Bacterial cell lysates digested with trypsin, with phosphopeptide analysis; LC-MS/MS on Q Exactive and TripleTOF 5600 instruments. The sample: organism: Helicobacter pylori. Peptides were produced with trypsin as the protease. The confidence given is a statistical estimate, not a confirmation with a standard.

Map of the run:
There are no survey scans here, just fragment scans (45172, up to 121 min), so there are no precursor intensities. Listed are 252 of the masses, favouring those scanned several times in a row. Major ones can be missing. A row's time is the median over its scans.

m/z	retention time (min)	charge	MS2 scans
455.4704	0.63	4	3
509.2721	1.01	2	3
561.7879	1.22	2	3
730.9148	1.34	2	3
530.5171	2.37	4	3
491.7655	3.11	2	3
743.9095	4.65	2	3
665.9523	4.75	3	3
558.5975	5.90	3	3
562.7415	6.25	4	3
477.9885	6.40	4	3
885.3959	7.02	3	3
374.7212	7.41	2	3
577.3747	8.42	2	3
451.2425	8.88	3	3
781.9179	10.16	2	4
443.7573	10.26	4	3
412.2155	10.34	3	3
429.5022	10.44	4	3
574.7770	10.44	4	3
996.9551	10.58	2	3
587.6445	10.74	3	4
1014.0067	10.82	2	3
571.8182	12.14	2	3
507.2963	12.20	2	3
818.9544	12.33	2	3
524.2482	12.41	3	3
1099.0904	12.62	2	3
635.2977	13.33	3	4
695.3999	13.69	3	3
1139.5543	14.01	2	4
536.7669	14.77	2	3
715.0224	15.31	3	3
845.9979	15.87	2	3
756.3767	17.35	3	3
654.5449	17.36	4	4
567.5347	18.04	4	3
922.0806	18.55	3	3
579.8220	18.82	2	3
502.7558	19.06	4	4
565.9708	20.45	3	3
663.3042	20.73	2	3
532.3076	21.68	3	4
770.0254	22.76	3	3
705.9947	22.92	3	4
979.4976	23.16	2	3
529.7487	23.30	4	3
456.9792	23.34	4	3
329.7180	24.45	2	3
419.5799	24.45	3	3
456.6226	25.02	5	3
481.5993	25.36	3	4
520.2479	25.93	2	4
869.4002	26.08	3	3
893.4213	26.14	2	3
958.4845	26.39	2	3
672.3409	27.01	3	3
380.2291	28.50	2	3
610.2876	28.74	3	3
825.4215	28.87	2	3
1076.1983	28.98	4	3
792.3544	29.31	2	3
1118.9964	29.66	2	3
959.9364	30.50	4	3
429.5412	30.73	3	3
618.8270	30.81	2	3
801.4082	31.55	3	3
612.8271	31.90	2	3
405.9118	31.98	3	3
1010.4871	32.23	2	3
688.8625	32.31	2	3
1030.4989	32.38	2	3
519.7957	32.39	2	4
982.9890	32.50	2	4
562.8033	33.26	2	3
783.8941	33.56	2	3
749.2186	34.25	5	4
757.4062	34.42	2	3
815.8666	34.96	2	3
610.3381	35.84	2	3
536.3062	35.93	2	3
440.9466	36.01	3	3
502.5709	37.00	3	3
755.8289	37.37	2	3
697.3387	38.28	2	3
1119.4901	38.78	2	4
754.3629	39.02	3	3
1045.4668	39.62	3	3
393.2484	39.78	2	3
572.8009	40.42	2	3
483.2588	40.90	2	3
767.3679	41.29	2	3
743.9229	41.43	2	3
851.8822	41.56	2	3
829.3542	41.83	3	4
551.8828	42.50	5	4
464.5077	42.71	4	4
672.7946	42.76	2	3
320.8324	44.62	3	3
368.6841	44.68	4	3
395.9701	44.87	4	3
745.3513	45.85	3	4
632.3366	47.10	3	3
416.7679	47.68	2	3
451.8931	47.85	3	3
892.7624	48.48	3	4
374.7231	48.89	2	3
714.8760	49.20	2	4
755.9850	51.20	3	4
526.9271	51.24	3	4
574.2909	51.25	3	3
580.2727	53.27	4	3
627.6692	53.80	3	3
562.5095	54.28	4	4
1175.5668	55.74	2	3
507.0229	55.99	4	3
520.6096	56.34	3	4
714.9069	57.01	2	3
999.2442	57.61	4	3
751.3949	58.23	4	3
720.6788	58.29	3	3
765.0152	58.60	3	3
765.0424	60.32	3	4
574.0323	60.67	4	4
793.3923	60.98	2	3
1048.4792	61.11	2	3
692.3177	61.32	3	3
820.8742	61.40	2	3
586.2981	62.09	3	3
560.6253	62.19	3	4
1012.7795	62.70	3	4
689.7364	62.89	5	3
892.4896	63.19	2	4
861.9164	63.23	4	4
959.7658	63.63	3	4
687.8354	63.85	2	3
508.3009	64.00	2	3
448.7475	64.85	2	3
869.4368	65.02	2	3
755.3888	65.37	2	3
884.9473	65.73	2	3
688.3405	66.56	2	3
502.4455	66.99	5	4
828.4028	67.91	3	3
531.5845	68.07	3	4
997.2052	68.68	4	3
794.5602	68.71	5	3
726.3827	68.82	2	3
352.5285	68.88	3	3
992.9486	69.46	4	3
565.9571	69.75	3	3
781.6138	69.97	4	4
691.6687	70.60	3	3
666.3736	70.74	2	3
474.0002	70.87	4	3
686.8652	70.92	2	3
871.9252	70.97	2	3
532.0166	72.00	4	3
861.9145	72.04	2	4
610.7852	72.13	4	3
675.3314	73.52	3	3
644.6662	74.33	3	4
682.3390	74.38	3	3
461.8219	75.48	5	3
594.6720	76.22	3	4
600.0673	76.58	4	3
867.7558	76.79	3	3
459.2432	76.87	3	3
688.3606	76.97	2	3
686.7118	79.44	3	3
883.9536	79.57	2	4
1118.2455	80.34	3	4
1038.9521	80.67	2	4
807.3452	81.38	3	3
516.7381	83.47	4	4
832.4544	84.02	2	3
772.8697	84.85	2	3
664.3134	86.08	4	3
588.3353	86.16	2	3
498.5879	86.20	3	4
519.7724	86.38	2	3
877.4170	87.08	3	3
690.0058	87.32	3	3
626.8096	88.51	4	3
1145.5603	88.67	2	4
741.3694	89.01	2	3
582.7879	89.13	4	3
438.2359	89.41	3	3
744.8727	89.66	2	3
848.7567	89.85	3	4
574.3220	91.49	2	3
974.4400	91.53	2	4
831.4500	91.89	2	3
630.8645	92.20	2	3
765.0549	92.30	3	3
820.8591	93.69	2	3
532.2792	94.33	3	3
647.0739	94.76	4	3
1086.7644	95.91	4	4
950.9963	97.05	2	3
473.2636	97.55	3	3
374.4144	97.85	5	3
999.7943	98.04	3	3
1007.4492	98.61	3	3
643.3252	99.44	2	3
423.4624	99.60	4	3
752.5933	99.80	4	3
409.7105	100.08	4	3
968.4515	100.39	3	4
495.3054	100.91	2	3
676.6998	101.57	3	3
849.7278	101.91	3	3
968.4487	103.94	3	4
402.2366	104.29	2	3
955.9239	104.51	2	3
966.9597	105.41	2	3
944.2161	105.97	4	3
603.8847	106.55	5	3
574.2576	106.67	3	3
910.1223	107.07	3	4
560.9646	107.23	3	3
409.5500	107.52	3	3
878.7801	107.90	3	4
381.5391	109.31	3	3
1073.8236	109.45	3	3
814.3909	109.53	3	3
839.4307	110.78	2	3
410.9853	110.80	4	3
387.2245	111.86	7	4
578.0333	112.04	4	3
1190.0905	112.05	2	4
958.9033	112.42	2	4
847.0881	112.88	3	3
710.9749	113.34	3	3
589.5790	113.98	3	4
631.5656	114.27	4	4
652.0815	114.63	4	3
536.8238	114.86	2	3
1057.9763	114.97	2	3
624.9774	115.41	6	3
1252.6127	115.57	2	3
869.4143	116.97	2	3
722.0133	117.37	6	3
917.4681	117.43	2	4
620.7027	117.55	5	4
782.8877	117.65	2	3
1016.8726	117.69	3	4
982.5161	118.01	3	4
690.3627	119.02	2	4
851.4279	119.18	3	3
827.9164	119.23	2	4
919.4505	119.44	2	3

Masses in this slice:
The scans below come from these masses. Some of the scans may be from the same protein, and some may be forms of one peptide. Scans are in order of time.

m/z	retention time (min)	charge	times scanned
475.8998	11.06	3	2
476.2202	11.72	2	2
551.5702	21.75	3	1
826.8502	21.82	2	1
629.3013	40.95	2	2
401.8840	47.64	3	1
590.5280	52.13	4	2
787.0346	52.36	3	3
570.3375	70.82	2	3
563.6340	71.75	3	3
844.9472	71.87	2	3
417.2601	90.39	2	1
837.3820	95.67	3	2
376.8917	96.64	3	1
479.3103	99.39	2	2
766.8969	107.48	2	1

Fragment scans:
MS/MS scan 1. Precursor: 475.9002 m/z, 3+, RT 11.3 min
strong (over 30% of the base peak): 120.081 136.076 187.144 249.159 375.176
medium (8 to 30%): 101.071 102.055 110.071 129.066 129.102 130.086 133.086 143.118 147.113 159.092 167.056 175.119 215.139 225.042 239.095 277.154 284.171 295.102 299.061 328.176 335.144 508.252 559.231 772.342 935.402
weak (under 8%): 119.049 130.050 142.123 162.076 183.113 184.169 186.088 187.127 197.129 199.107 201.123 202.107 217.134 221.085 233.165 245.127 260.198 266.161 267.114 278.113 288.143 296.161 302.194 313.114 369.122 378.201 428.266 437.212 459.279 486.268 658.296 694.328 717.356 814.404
Annotation:
  147.11 y1 +K
  284.17 y2 +H
  559.23 y4 +C[+57.0215]D
  658.30 y5 +V
  772.34 y6 +N
  935.40 y7 +Y
  215.14 b2 +TL
  378.20 b3 +Y
  129.10 y1-18
  130.09 y1-17
  266.16 y2-18
  197.13 b2-18
  187.14 a2
  110.07 immonium H
  136.08 immonium Y
Leading candidate: TLYIYNVC[+57.0215]DHK
Assignment confidence: 0.99
Competing matches: none found
Protein: Saccharopine dehydrogenase family protein (HG562_07480, A0AAE7PD45)

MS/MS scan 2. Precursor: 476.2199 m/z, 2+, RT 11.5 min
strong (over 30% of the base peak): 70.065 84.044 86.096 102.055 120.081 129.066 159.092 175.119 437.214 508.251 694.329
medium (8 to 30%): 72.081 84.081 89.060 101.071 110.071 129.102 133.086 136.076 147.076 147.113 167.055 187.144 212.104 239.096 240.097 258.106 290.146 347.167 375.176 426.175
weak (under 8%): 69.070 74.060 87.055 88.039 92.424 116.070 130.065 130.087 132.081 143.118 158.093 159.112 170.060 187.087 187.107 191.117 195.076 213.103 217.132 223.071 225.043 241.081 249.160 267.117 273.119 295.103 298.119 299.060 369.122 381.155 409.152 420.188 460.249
Annotation:
  175.12 y1 +R
  290.15 y2 +D
  437.21 y3 +F
  508.25 y4 +A
  694.33 y5 +W
  258.11 b2 +EQ
  158.09 y1-17
  273.12 y2-17
  420.19 y3-17
  240.10 b2-18
  241.08 b2-17
  426.18 b3-18
  102.06 a1
  84.04 immonium E-18
  88.04 immonium D
  101.07 immonium Q
  120.08 immonium F
  159.09 immonium W
Leading candidate: EQWAFDR
Assignment confidence: 0.99
Competing matches: none found
Protein: Saccharopine dehydrogenase family protein (HG562_07480, A0AAE7PD45)

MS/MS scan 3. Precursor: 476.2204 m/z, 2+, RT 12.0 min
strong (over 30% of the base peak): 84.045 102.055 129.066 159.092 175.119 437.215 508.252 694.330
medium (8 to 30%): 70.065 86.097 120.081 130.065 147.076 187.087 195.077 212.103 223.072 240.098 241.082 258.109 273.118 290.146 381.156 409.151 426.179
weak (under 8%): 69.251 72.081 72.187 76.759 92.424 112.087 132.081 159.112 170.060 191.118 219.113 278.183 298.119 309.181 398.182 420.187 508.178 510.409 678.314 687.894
The same precursor as scan 2. Shared peaks include scan 2's b2, y1, y2, y3, y4 and y5.
Annotation:
  175.12 y1 +R
  290.15 y2 +D
  437.22 y3 +F
  508.25 y4 +A
  694.33 y5 +W
  258.11 b2 +EQ
  273.12 y2-17
  420.19 y3-17
  240.10 b2-18
  241.08 b2-17
  426.18 b3-18
  102.06 a1
  191.12 internal AF-28
  219.11 internal AF
  84.05 immonium E-18
  112.09 immonium R-17
  120.08 immonium F
  159.09 immonium W
Leading candidate: EQWAFDR
Assignment confidence: 0.99
Competing matches: none found
Protein: Saccharopine dehydrogenase family protein (HG562_07480, A0AAE7PD45)

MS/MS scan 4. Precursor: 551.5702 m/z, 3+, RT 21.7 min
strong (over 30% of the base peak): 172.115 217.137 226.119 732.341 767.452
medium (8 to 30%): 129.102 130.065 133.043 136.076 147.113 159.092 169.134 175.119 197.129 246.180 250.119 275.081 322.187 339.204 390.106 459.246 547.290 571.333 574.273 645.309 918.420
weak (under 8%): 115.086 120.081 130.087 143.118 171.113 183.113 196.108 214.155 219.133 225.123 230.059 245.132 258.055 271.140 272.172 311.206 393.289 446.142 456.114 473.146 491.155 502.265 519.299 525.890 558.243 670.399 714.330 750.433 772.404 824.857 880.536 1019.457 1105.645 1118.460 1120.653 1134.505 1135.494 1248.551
Annotation:
  175.12 y1 +R
  322.19 y2 +F
  459.25 y3 +H
  574.27 y4 +D
  645.31 y5 +A
  732.34 y6 +S
  918.42 y7 +W
  1134.51 y9 +DT
  1248.55 y10 +N
  245.13 b2 +MI
  714.33 y6-18
  217.14 a2
  390.11 internal C[+57.0215]ND
  491.16 internal C[+57.0215]NDT
  120.08 immonium F
  133.04 immonium C(cam)
  159.09 immonium W
Leading candidate: MIC[+57.0215]NDTWSADHFR
Assignment confidence: 0.99
Competing matches: none found
Protein: Saccharopine dehydrogenase family protein (HG562_07480, A0AAE7PD45)

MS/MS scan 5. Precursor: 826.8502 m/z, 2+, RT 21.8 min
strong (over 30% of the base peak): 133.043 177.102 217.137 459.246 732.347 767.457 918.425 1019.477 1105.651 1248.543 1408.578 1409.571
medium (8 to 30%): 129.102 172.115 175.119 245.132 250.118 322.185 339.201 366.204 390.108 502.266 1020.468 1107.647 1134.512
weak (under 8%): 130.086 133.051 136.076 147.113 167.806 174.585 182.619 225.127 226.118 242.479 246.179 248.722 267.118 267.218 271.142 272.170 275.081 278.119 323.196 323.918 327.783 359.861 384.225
Same neutral mass as scan 4, in a different charge state and at about the same time. Shared peaks include that scan's b2, y1, y2, y3, y6, y7, y9 and y10.
Annotation:
  175.12 y1 +R
  322.19 y2 +F
  459.25 y3 +H
  732.35 y6 +SAD
  918.43 y7 +W
  1019.48 y8 +T
  1134.51 y9 +D
  1248.54 y10 +N
  1408.58 y11 +C[+57.0215]
  245.13 b2 +MI
  217.14 a2
  275.08 internal C[+57.0215]N
  390.11 internal C[+57.0215]ND
  133.04 immonium C(cam)
  1409.57 y11+i
Leading candidate: MIC[+57.0215]NDTWSADHFR
Assignment confidence: 0.99
Competing matches: none found
Protein: Saccharopine dehydrogenase family protein (HG562_07480, A0AAE7PD45)

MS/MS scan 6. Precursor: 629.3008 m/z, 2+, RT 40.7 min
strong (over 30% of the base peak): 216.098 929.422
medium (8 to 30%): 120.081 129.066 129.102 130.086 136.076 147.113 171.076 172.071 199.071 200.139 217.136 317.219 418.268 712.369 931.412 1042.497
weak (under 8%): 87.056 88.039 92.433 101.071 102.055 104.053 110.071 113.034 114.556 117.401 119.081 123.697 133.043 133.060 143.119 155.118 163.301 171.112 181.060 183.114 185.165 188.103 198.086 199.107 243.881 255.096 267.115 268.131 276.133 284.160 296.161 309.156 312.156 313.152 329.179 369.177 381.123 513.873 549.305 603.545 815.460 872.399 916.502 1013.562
Annotation:
  147.11 y1 +K
  317.22 y3 +GI
  418.27 y4 +T
  549.31 y5 +M
  712.37 y6 +Y
  872.40 y7 +C[+57.0215]
  929.42 y8 +G
  1042.50 y9 +I
  216.10 b2 +TN
  329.18 b3 +I
  129.10 y1-18
  130.09 y1-17
  198.09 b2-18
  199.07 b2-17
  312.16 b3-17
  369.18 b4-17
  188.10 a2
  143.12 internal IG-28
  171.11 internal IG
  381.12 internal GC[+57.0215]Y
  87.06 immonium N
  104.05 immonium M
  133.04 immonium C(cam)
  136.08 immonium Y
Leading candidate: TNIGC[+57.0215]YMTGIK
Assignment confidence: 0.99
Competing matches: none found
Protein: Saccharopine dehydrogenase family protein (HG562_07480, A0AAE7PD45)

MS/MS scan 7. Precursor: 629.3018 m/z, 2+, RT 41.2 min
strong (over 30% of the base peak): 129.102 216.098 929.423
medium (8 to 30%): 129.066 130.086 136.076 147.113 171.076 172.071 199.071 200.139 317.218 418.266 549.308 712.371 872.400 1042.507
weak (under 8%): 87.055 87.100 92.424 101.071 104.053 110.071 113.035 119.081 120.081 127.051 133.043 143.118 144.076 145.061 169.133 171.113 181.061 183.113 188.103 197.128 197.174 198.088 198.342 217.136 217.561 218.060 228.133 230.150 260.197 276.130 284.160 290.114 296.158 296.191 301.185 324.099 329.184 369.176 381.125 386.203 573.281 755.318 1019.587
The same precursor as scan 6. Shared peaks include that scan's y1, y3, y4, y5, y6, y7, y8 and y9.
Annotation:
  147.11 y1 +K
  260.20 y2 +I
  317.22 y3 +G
  418.27 y4 +T
  549.31 y5 +M
  712.37 y6 +Y
  872.40 y7 +C[+57.0215]
  929.42 y8 +G
  1042.51 y9 +I
  216.10 b2 +TN
  329.18 b3 +I
  386.20 b4 +G
  129.10 y1-18
  130.09 y1-17
  198.09 b2-18
  199.07 b2-17
  369.18 b4-17
  188.10 a2
  301.19 a3
  143.12 internal IG-28
  171.11 internal IG
  200.14 internal NI-28
  218.06 internal GC[+57.0215]
  228.13 internal NI
  324.10 internal C[+57.0215]Y
  381.13 internal GC[+57.0215]Y
  87.06 immonium N
  104.05 immonium M
  133.04 immonium C(cam)
  136.08 immonium Y
Leading candidate: TNIGC[+57.0215]YMTGIK
Assignment confidence: 0.99
Competing matches: none found
Protein: Saccharopine dehydrogenase family protein (HG562_07480, A0AAE7PD45)

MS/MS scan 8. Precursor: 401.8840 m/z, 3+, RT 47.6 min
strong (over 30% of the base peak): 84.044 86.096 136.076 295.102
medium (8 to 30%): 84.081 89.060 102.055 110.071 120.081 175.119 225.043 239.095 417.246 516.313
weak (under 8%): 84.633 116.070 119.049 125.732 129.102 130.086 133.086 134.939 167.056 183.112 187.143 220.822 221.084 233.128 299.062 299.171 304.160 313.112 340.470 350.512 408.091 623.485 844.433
Annotation:
  175.12 y1 +R
  304.16 y2 +E
  417.25 y3 +I
  516.31 y4 +V
  299.17 b3 +QGL
  84.04 immonium E-18
  86.10 immonium L/I
  102.06 immonium E
  136.08 immonium Y
Leading candidate: QGLPYEVIER
Assignment confidence: 0.99
Competing matches: none found
Protein: Saccharopine dehydrogenase family protein (HG562_07480, A0AAE7PD45)

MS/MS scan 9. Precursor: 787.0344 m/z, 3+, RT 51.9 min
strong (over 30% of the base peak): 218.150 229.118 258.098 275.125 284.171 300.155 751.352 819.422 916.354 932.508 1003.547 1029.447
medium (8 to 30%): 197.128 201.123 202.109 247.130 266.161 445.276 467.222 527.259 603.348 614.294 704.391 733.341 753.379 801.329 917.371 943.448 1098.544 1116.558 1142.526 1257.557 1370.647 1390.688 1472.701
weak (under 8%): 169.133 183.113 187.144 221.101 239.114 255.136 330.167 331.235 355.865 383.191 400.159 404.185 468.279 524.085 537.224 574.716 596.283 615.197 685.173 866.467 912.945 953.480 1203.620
Annotation:
  284.17 y2 +HK
  527.26 y5 +AGD
  801.33 y7 +C[+57.0215]N
  916.35 y8 +D
  1029.45 y9 +L
  1142.53 y10 +I
  1257.56 y11 +D
  1370.65 y12 +L
  275.13 b2 +HH
  537.22 b4 +FD
  751.35 b6 +TI
  266.16 y2-18
  404.19 b3-18
  733.34 b6-18
  943.45 b16-18^2
  247.13 a2
  201.12 internal LD-28
  229.12 internal LD
  239.11 internal HT
  330.17 internal DTI
  400.16 internal HFD
  467.22 internal DTIH
Leading candidate: HHFDTIHTLDILDC[+57.0215]NAGDHK
Assignment confidence: 0.99
Competing matches: none found
Protein: Saccharopine dehydrogenase family protein (HG562_07480, A0AAE7PD45)

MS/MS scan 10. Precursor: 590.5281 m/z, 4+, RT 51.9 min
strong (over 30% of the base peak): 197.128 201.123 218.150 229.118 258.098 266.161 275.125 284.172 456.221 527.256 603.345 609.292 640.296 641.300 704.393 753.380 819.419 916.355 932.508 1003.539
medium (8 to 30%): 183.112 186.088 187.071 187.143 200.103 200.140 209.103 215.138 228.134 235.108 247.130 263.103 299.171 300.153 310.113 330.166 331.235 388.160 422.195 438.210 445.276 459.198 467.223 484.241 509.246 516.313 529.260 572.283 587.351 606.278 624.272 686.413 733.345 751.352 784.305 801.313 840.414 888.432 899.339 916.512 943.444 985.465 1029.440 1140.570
The same neutral mass as scan 9, in a different charge state and at about the same time. Shared peaks include scan 9's b2, b6, y2, y5, y8 and y9.
Annotation:
  284.17 y2 +HK
  200.10 y3^2 +D
  456.22 y4 +G
  527.26 y5 +A
  641.30 y6 +N
  916.36 y8 +DC[+57.0215]
  1029.44 y9 +L
  275.13 b2 +HH
  422.20 b3 +F
  751.35 b6 +DTI
  609.29 b10^2
  266.16 y2-18
  438.21 y4-18
  509.25 y5-18
  624.27 y6-17
  784.31 y7-17
  899.34 y8-17
  733.35 b6-18
  943.44 b16-18^2
  247.13 a2
  310.11 internal GDH
  330.17 internal DTI
  467.22 internal DTIH
Leading candidate: HHFDTIHTLDILDC[+57.0215]NAGDHK
Assignment confidence: 0.99
Competing matches: none found
Protein: Saccharopine dehydrogenase family protein (HG562_07480, A0AAE7PD45)

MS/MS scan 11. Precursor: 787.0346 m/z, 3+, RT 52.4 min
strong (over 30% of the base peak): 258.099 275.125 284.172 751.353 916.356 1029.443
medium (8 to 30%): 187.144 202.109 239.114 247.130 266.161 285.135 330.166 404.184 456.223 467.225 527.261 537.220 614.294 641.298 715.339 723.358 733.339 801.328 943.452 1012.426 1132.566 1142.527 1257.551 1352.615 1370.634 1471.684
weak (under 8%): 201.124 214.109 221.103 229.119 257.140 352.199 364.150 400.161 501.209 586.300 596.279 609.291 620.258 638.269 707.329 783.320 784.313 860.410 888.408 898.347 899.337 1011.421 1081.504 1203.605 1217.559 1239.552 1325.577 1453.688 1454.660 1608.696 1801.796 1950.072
The same precursor as scan 9. The peaks in common include that scan's y2, y5, y7, y8, y9, y10, y11 and y12.
Annotation:
  284.17 y2 +HK
  456.22 y4 +GD
  527.26 y5 +A
  641.30 y6 +N
  801.33 y7 +C[+57.0215]
  916.36 y8 +D
  1029.44 y9 +L
  1142.53 y10 +I
  1257.55 y11 +D
  1370.63 y12 +L
  1471.68 y13 +T
  275.13 b2 +HH
  537.22 b4 +FD
  638.27 b5 +T
  751.35 b6 +I
  888.41 b7 +H
  1217.56 b10 +TLD
  609.29 b10^2
  266.16 y2-18
  783.32 y7-18
  784.31 y7-17
  898.35 y8-18
  899.34 y8-17
  1011.42 y9-18
  1012.43 y9-17
  1239.55 y11-18
  1352.62 y12-18
  1453.69 y13-18
  1454.66 y13-17
  404.18 b3-18
  620.26 b5-18
  733.34 b6-18
  247.13 a2
  723.36 a6
  860.41 a7
  201.12 internal LD-28
  221.10 internal HT-18
  229.12 internal LD
  239.11 internal HT
  257.14 internal HF-28
  285.14 internal HF
  330.17 internal DTI
  352.20 internal TIH
  364.15 internal FDT
  400.16 internal HFD
  467.23 internal DTIH
  501.21 internal HFDT
Leading candidate: HHFDTIHTLDILDC[+57.0215]NAGDHK
Assignment confidence: 0.99
Competing matches: none found
Protein: Saccharopine dehydrogenase family protein (HG562_07480, A0AAE7PD45)

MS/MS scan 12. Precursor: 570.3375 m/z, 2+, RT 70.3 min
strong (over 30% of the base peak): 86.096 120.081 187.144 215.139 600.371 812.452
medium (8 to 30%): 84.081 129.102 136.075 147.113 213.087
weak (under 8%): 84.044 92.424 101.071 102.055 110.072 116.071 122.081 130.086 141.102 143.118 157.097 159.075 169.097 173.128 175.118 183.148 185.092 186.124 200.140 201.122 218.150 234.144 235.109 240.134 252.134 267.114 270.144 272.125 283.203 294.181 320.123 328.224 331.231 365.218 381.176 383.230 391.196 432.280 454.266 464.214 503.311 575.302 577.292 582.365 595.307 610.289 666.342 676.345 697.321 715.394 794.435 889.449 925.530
Annotation:
  147.11 y1 +K
  218.15 y2 +A
  331.23 y3 +L
  432.28 y4 +T
  503.31 y5 +A
  600.37 y6 +P
  715.39 y7 +D
  812.45 y8 +P
  925.53 y9 +L
  215.14 b2 +TL
  328.22 b3 +L
  129.10 y1-18
  130.09 y1-17
  200.14 y2-18
  201.12 y2-17
  582.37 y6-18
  794.44 y8-18
  454.27 y9-18^2
  187.14 a2
  141.10 internal PA-28
  169.10 internal PA
  185.09 internal PD-28
  213.09 internal PD
  252.13 internal PAT-18
  270.14 internal PAT
  381.18 internal PDPA
  383.23 internal PATL
  595.31 internal PDPATL
  84.08 immonium K-17
  86.10 immonium L/I
Leading candidate: TLLPDPATLAK
Assignment confidence: 0.99
Competing matches: none found
Protein: Saccharopine dehydrogenase family protein (HG562_07480, A0AAE7PD45)

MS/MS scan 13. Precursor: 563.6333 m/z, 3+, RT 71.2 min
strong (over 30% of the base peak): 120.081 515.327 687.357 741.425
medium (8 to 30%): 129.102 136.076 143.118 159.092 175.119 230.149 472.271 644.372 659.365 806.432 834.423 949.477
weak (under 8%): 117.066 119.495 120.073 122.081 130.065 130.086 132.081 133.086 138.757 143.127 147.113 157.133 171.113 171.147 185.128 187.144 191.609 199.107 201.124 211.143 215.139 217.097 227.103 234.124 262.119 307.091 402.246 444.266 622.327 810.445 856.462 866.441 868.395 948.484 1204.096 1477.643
Annotation:
  175.12 y1 +R
  402.25 y3 +NL
  515.33 y4 +I
  644.37 y5 +E
  741.43 y6 +P
  472.27 b4
  687.36 b6 +TN
  834.42 b7 +F
  659.37 a6
  806.43 a7
  199.11 internal PE-28
  227.10 internal PE
  234.12 internal NF-28
  262.12 internal NF
  120.08 immonium F
Leading candidate: RPFATNFNPEINLR
Assignment confidence: 0.99
Competing matches: none found
Protein: Saccharopine dehydrogenase family protein (HG562_07480, A0AAE7PD45)

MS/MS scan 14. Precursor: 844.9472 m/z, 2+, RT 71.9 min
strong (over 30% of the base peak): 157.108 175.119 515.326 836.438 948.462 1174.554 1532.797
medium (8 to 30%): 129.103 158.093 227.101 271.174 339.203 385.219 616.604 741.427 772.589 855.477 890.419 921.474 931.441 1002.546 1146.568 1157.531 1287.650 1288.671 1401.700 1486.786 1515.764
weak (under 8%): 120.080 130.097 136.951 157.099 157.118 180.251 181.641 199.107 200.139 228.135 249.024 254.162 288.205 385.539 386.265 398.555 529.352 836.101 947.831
The same neutral mass as scan 13, in a different charge state. Shared peaks include that scan's y1, y4 and y6.
Annotation:
  175.12 y1 +R
  288.21 y2 +L
  515.33 y4 +IN
  741.43 y6 +PE
  855.48 y7 +N
  1002.55 y8 +F
  1288.67 y11 +ATN
  1532.80 y13 +PF
  254.16 b2 +RP
  948.46 b8
  1174.55 b10 +PE
  1287.65 b11 +I
  1401.70 b12 +N
  157.11 y1-18
  158.09 y1-17
  271.17 y2-17
  385.22 y3-17
  1515.76 y13-17
  931.44 b8-17
  1157.53 b10-17
  1146.57 a10
  836.44 precursor-17^2
  199.11 internal PE-28
  200.14 internal IN-28
  227.10 internal PE
  228.14 internal IN
  120.08 immonium F
Leading candidate: RPFATNFNPEINLR
Assignment confidence: 0.99
Competing matches: none found
Protein: Saccharopine dehydrogenase family protein (HG562_07480, A0AAE7PD45)

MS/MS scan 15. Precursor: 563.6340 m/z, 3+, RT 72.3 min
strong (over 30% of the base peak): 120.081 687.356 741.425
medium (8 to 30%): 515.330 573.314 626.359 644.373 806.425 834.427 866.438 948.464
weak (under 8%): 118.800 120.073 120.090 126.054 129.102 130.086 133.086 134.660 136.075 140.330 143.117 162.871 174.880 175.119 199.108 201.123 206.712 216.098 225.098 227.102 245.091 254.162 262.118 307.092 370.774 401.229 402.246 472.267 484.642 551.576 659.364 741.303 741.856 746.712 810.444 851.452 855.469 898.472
The same neutral mass as scan 14, in a different charge state and at about the same time. Shared peaks include scan 14's b2, b8, y1, y4, y6 and y7.
Annotation:
  175.12 y1 +R
  402.25 y3 +NL
  515.33 y4 +I
  644.37 y5 +E
  741.43 y6 +P
  855.47 y7 +N
  254.16 b2 +RP
  401.23 b3 +F
  472.27 b4 +A
  573.31 b5 +T
  687.36 b6 +N
  834.43 b7 +F
  948.46 b8 +N
  626.36 y5-18
  659.36 a6
  806.43 a7
  199.11 internal PE-28
  216.10 internal TN
  227.10 internal PE
  262.12 internal NF
  120.08 immonium F
Leading candidate: RPFATNFNPEINLR
Assignment confidence: 0.99
Competing matches: none found
Protein: Saccharopine dehydrogenase family protein (HG562_07480, A0AAE7PD45)

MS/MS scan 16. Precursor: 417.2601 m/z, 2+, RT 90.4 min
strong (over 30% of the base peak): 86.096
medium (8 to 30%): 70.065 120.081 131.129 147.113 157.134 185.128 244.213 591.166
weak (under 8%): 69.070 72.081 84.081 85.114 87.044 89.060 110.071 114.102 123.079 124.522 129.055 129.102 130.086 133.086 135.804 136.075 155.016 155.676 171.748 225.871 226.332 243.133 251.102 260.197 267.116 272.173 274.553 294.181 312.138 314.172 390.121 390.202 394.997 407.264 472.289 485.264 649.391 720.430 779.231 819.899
Annotation:
  147.11 y1 +K
  260.20 y2 +L
  407.26 y3 +F
  649.39 y5 +LE
  720.43 y6 +A
  185.13 b2 +IA
  129.10 y1-18
  130.09 y1-17
  157.13 a2
  243.13 internal LE
  314.17 internal ALE
  390.20 internal LEF
  84.08 immonium K-17
  86.10 immonium L/I
  120.08 immonium F
Leading candidate: IALEFLK
Assignment confidence: 0.75
Competing matches: none found
Protein: Glycosyltransferase family 8 protein (HG562_07010, A0AAE7P8X3), if the peptide is right

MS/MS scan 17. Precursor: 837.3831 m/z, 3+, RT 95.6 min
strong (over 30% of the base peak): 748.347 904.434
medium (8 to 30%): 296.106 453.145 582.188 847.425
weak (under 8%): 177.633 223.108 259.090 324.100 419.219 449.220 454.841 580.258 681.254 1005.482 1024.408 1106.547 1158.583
Annotation:
  449.22 y4
  324.10 b2 +C[+57.0215]Y
  453.15 b3 +E
  582.19 b4 +E
  681.25 b5 +V
  1024.41 b9
  296.11 a2
Leading candidate: C[+57.0215]YEEVGSQAISYTTGVPAM[+15.9949]C[+57.0215]AAK at M+1
Assignment confidence: 0.80
Competing matches: none found
Protein: Saccharopine dehydrogenase family protein (HG562_07480, A0AAE7PD45), if the peptide is right

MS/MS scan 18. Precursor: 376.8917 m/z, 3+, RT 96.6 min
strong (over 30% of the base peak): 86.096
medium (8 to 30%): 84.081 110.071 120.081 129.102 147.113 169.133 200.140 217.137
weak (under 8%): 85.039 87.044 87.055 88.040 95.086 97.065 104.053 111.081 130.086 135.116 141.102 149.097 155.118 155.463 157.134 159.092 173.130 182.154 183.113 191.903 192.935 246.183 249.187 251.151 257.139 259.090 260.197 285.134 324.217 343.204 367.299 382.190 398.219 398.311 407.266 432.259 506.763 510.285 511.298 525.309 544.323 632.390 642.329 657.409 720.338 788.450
Annotation:
  147.11 y1 +K
  260.20 y2 +I
  407.27 y3 +F
  544.32 y4 +H
  657.41 y5 +L
  788.45 y6 +M
  129.10 y1-18
  130.09 y1-17
  87.06 a1
  200.14 a2
  251.15 internal LH
  257.14 internal HF-28
  285.13 internal HF
  382.19 internal MLH
  398.22 internal LHF
  84.08 immonium K-17
  86.10 immonium L/I
  104.05 immonium M
  110.07 immonium H
  120.08 immonium F
Leading candidate: NIIMLHFIK
Assignment confidence: 0.95
Competing matches: none found
Protein: Glycosyltransferase family 8 protein (HG562_07010, A0AAE7P8X3)

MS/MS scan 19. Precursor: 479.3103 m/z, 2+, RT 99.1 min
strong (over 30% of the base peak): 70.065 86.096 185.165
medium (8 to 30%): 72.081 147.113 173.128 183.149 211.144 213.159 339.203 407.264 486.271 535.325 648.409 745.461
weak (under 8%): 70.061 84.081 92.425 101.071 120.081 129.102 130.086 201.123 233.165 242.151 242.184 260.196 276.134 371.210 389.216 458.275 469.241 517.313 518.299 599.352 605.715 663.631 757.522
Annotation:
  147.11 y1 +K
  260.20 y2 +L
  407.26 y3 +F
  535.33 y4 +Q
  648.41 y5 +I
  745.46 y6 +P
  213.16 b2 +IV
  129.10 y1-18
  130.09 y1-17
  517.31 y4-18
  518.30 y4-17
  185.17 a2
  183.15 internal PI-28
  211.14 internal PI
  242.15 internal IQ
  276.13 internal QF
  339.20 internal PIQ
  389.22 internal IQF
  486.27 internal PIQF
  599.35 internal PIQFL
  70.07 immonium P
  72.08 immonium V
  84.08 immonium K-17
  86.10 immonium L/I
  101.07 immonium Q
  120.08 immonium F
Leading candidate: IVPIQFLK
Assignment confidence: 0.99
Competing matches: none found
Protein: Saccharopine dehydrogenase family protein (HG562_07480, A0AAE7PD45)

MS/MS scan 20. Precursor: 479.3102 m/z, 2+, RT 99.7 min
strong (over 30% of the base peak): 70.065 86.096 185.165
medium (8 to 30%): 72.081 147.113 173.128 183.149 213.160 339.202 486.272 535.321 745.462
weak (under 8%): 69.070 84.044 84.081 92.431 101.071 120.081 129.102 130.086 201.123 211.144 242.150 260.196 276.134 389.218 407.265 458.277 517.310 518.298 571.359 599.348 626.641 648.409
Same precursor as scan 19. Shared peaks include that scan's b2, y1, y2, y3, y4, y5 and y6.
Annotation:
  147.11 y1 +K
  260.20 y2 +L
  407.27 y3 +F
  535.32 y4 +Q
  648.41 y5 +I
  745.46 y6 +P
  213.16 b2 +IV
  129.10 y1-18
  130.09 y1-17
  517.31 y4-18
  518.30 y4-17
  185.17 a2
  183.15 internal PI-28
  211.14 internal PI
  242.15 internal IQ
  276.13 internal QF
  339.20 internal PIQ
  389.22 internal IQF
  486.27 internal PIQF
  70.07 immonium P
  72.08 immonium V
  84.04 immonium Q-17
  84.08 immonium K-17
  86.10 immonium L/I
  101.07 immonium Q
  120.08 immonium F
Leading candidate: IVPIQFLK
Assignment confidence: 0.99
Competing matches: none found
Protein: Saccharopine dehydrogenase family protein (HG562_07480, A0AAE7PD45)

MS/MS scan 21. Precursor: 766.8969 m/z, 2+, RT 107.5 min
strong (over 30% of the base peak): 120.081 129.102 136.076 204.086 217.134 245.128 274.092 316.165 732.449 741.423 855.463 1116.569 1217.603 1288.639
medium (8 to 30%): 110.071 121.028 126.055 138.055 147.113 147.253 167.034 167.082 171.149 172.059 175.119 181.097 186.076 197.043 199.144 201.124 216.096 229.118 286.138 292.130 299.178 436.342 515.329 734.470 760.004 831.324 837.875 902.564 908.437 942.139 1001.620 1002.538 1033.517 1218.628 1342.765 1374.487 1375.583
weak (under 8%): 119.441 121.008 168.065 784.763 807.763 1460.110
Against scan 13, this peptide measures about 156.10 Da lighter. Shared peaks include scan 13's y1, y4 and y6. Shifted by that mass: that scan's b4 to 316.17 (b3 here).
Annotation:
  175.12 y1 +R
  515.33 y4 +INL
  741.42 y6 +PE
  855.46 y7 +N
  1002.54 y8 +F
  1116.57 y9 +N
  1288.64 y11 +AT
  245.13 b2 +PF
  316.17 b3 +A
  217.13 a2
  216.10 internal TN
  120.08 immonium F
Leading candidate: PFATNFNPEINLR
Assignment confidence: 0.99
Competing matches: none found
Protein: Saccharopine dehydrogenase family protein (HG562_07480, A0AAE7PD45)

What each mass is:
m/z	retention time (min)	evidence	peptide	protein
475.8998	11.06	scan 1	TLYIYNVC[+57.0215]DHK	Saccharopine dehydrogenase family protein (A0AAE7PD45)
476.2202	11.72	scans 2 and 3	EQWAFDR	Saccharopine dehydrogenase family protein (A0AAE7PD45)
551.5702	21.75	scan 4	MIC[+57.0215]NDTWSADHFR	Saccharopine dehydrogenase family protein (A0AAE7PD45)
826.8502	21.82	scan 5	MIC[+57.0215]NDTWSADHFR	Saccharopine dehydrogenase family protein (A0AAE7PD45)
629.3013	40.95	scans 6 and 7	TNIGC[+57.0215]YMTGIK	Saccharopine dehydrogenase family protein (A0AAE7PD45)
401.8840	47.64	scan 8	QGLPYEVIER	Saccharopine dehydrogenase family protein (A0AAE7PD45)
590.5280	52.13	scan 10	HHFDTIHTLDILDC[+57.0215]NAGDHK	Saccharopine dehydrogenase family protein (A0AAE7PD45)
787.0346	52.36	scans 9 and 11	HHFDTIHTLDILDC[+57.0215]NAGDHK	Saccharopine dehydrogenase family protein (A0AAE7PD45)
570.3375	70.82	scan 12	TLLPDPATLAK	Saccharopine dehydrogenase family protein (A0AAE7PD45)
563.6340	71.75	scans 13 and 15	RPFATNFNPEINLR	Saccharopine dehydrogenase family protein (A0AAE7PD45)
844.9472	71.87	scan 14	RPFATNFNPEINLR	Saccharopine dehydrogenase family protein (A0AAE7PD45)
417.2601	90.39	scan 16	IALEFLK (uncertain)	Glycosyltransferase family 8 protein (A0AAE7P8X3), if the peptide is right
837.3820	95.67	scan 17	C[+57.0215]YEEVGSQAISYTTGVPAM[+15.9949]C[+57.0215]AAK at M+1 (uncertain)	Saccharopine dehydrogenase family protein (A0AAE7PD45), if the peptide is right
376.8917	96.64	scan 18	NIIMLHFIK	Glycosyltransferase family 8 protein (A0AAE7P8X3)
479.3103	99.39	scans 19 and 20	IVPIQFLK	Saccharopine dehydrogenase family protein (A0AAE7PD45)
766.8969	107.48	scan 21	PFATNFNPEINLR	Saccharopine dehydrogenase family protein (A0AAE7PD45)

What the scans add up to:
- Scans 1, 2, 3, 4, 5, 6, 7, 8, 9, 10, 11, 12, 13, 14, 15, 19, 20 and 21: 10 peptides of Saccharopine dehydrogenase family protein (HG562_07480, A0AAE7PD45). These scans cover residues 121-127, 157-190, 282-300, 306-316, 322-332, 357-369 and 390-399 of its 399 residues. Scan 17 may belong here too.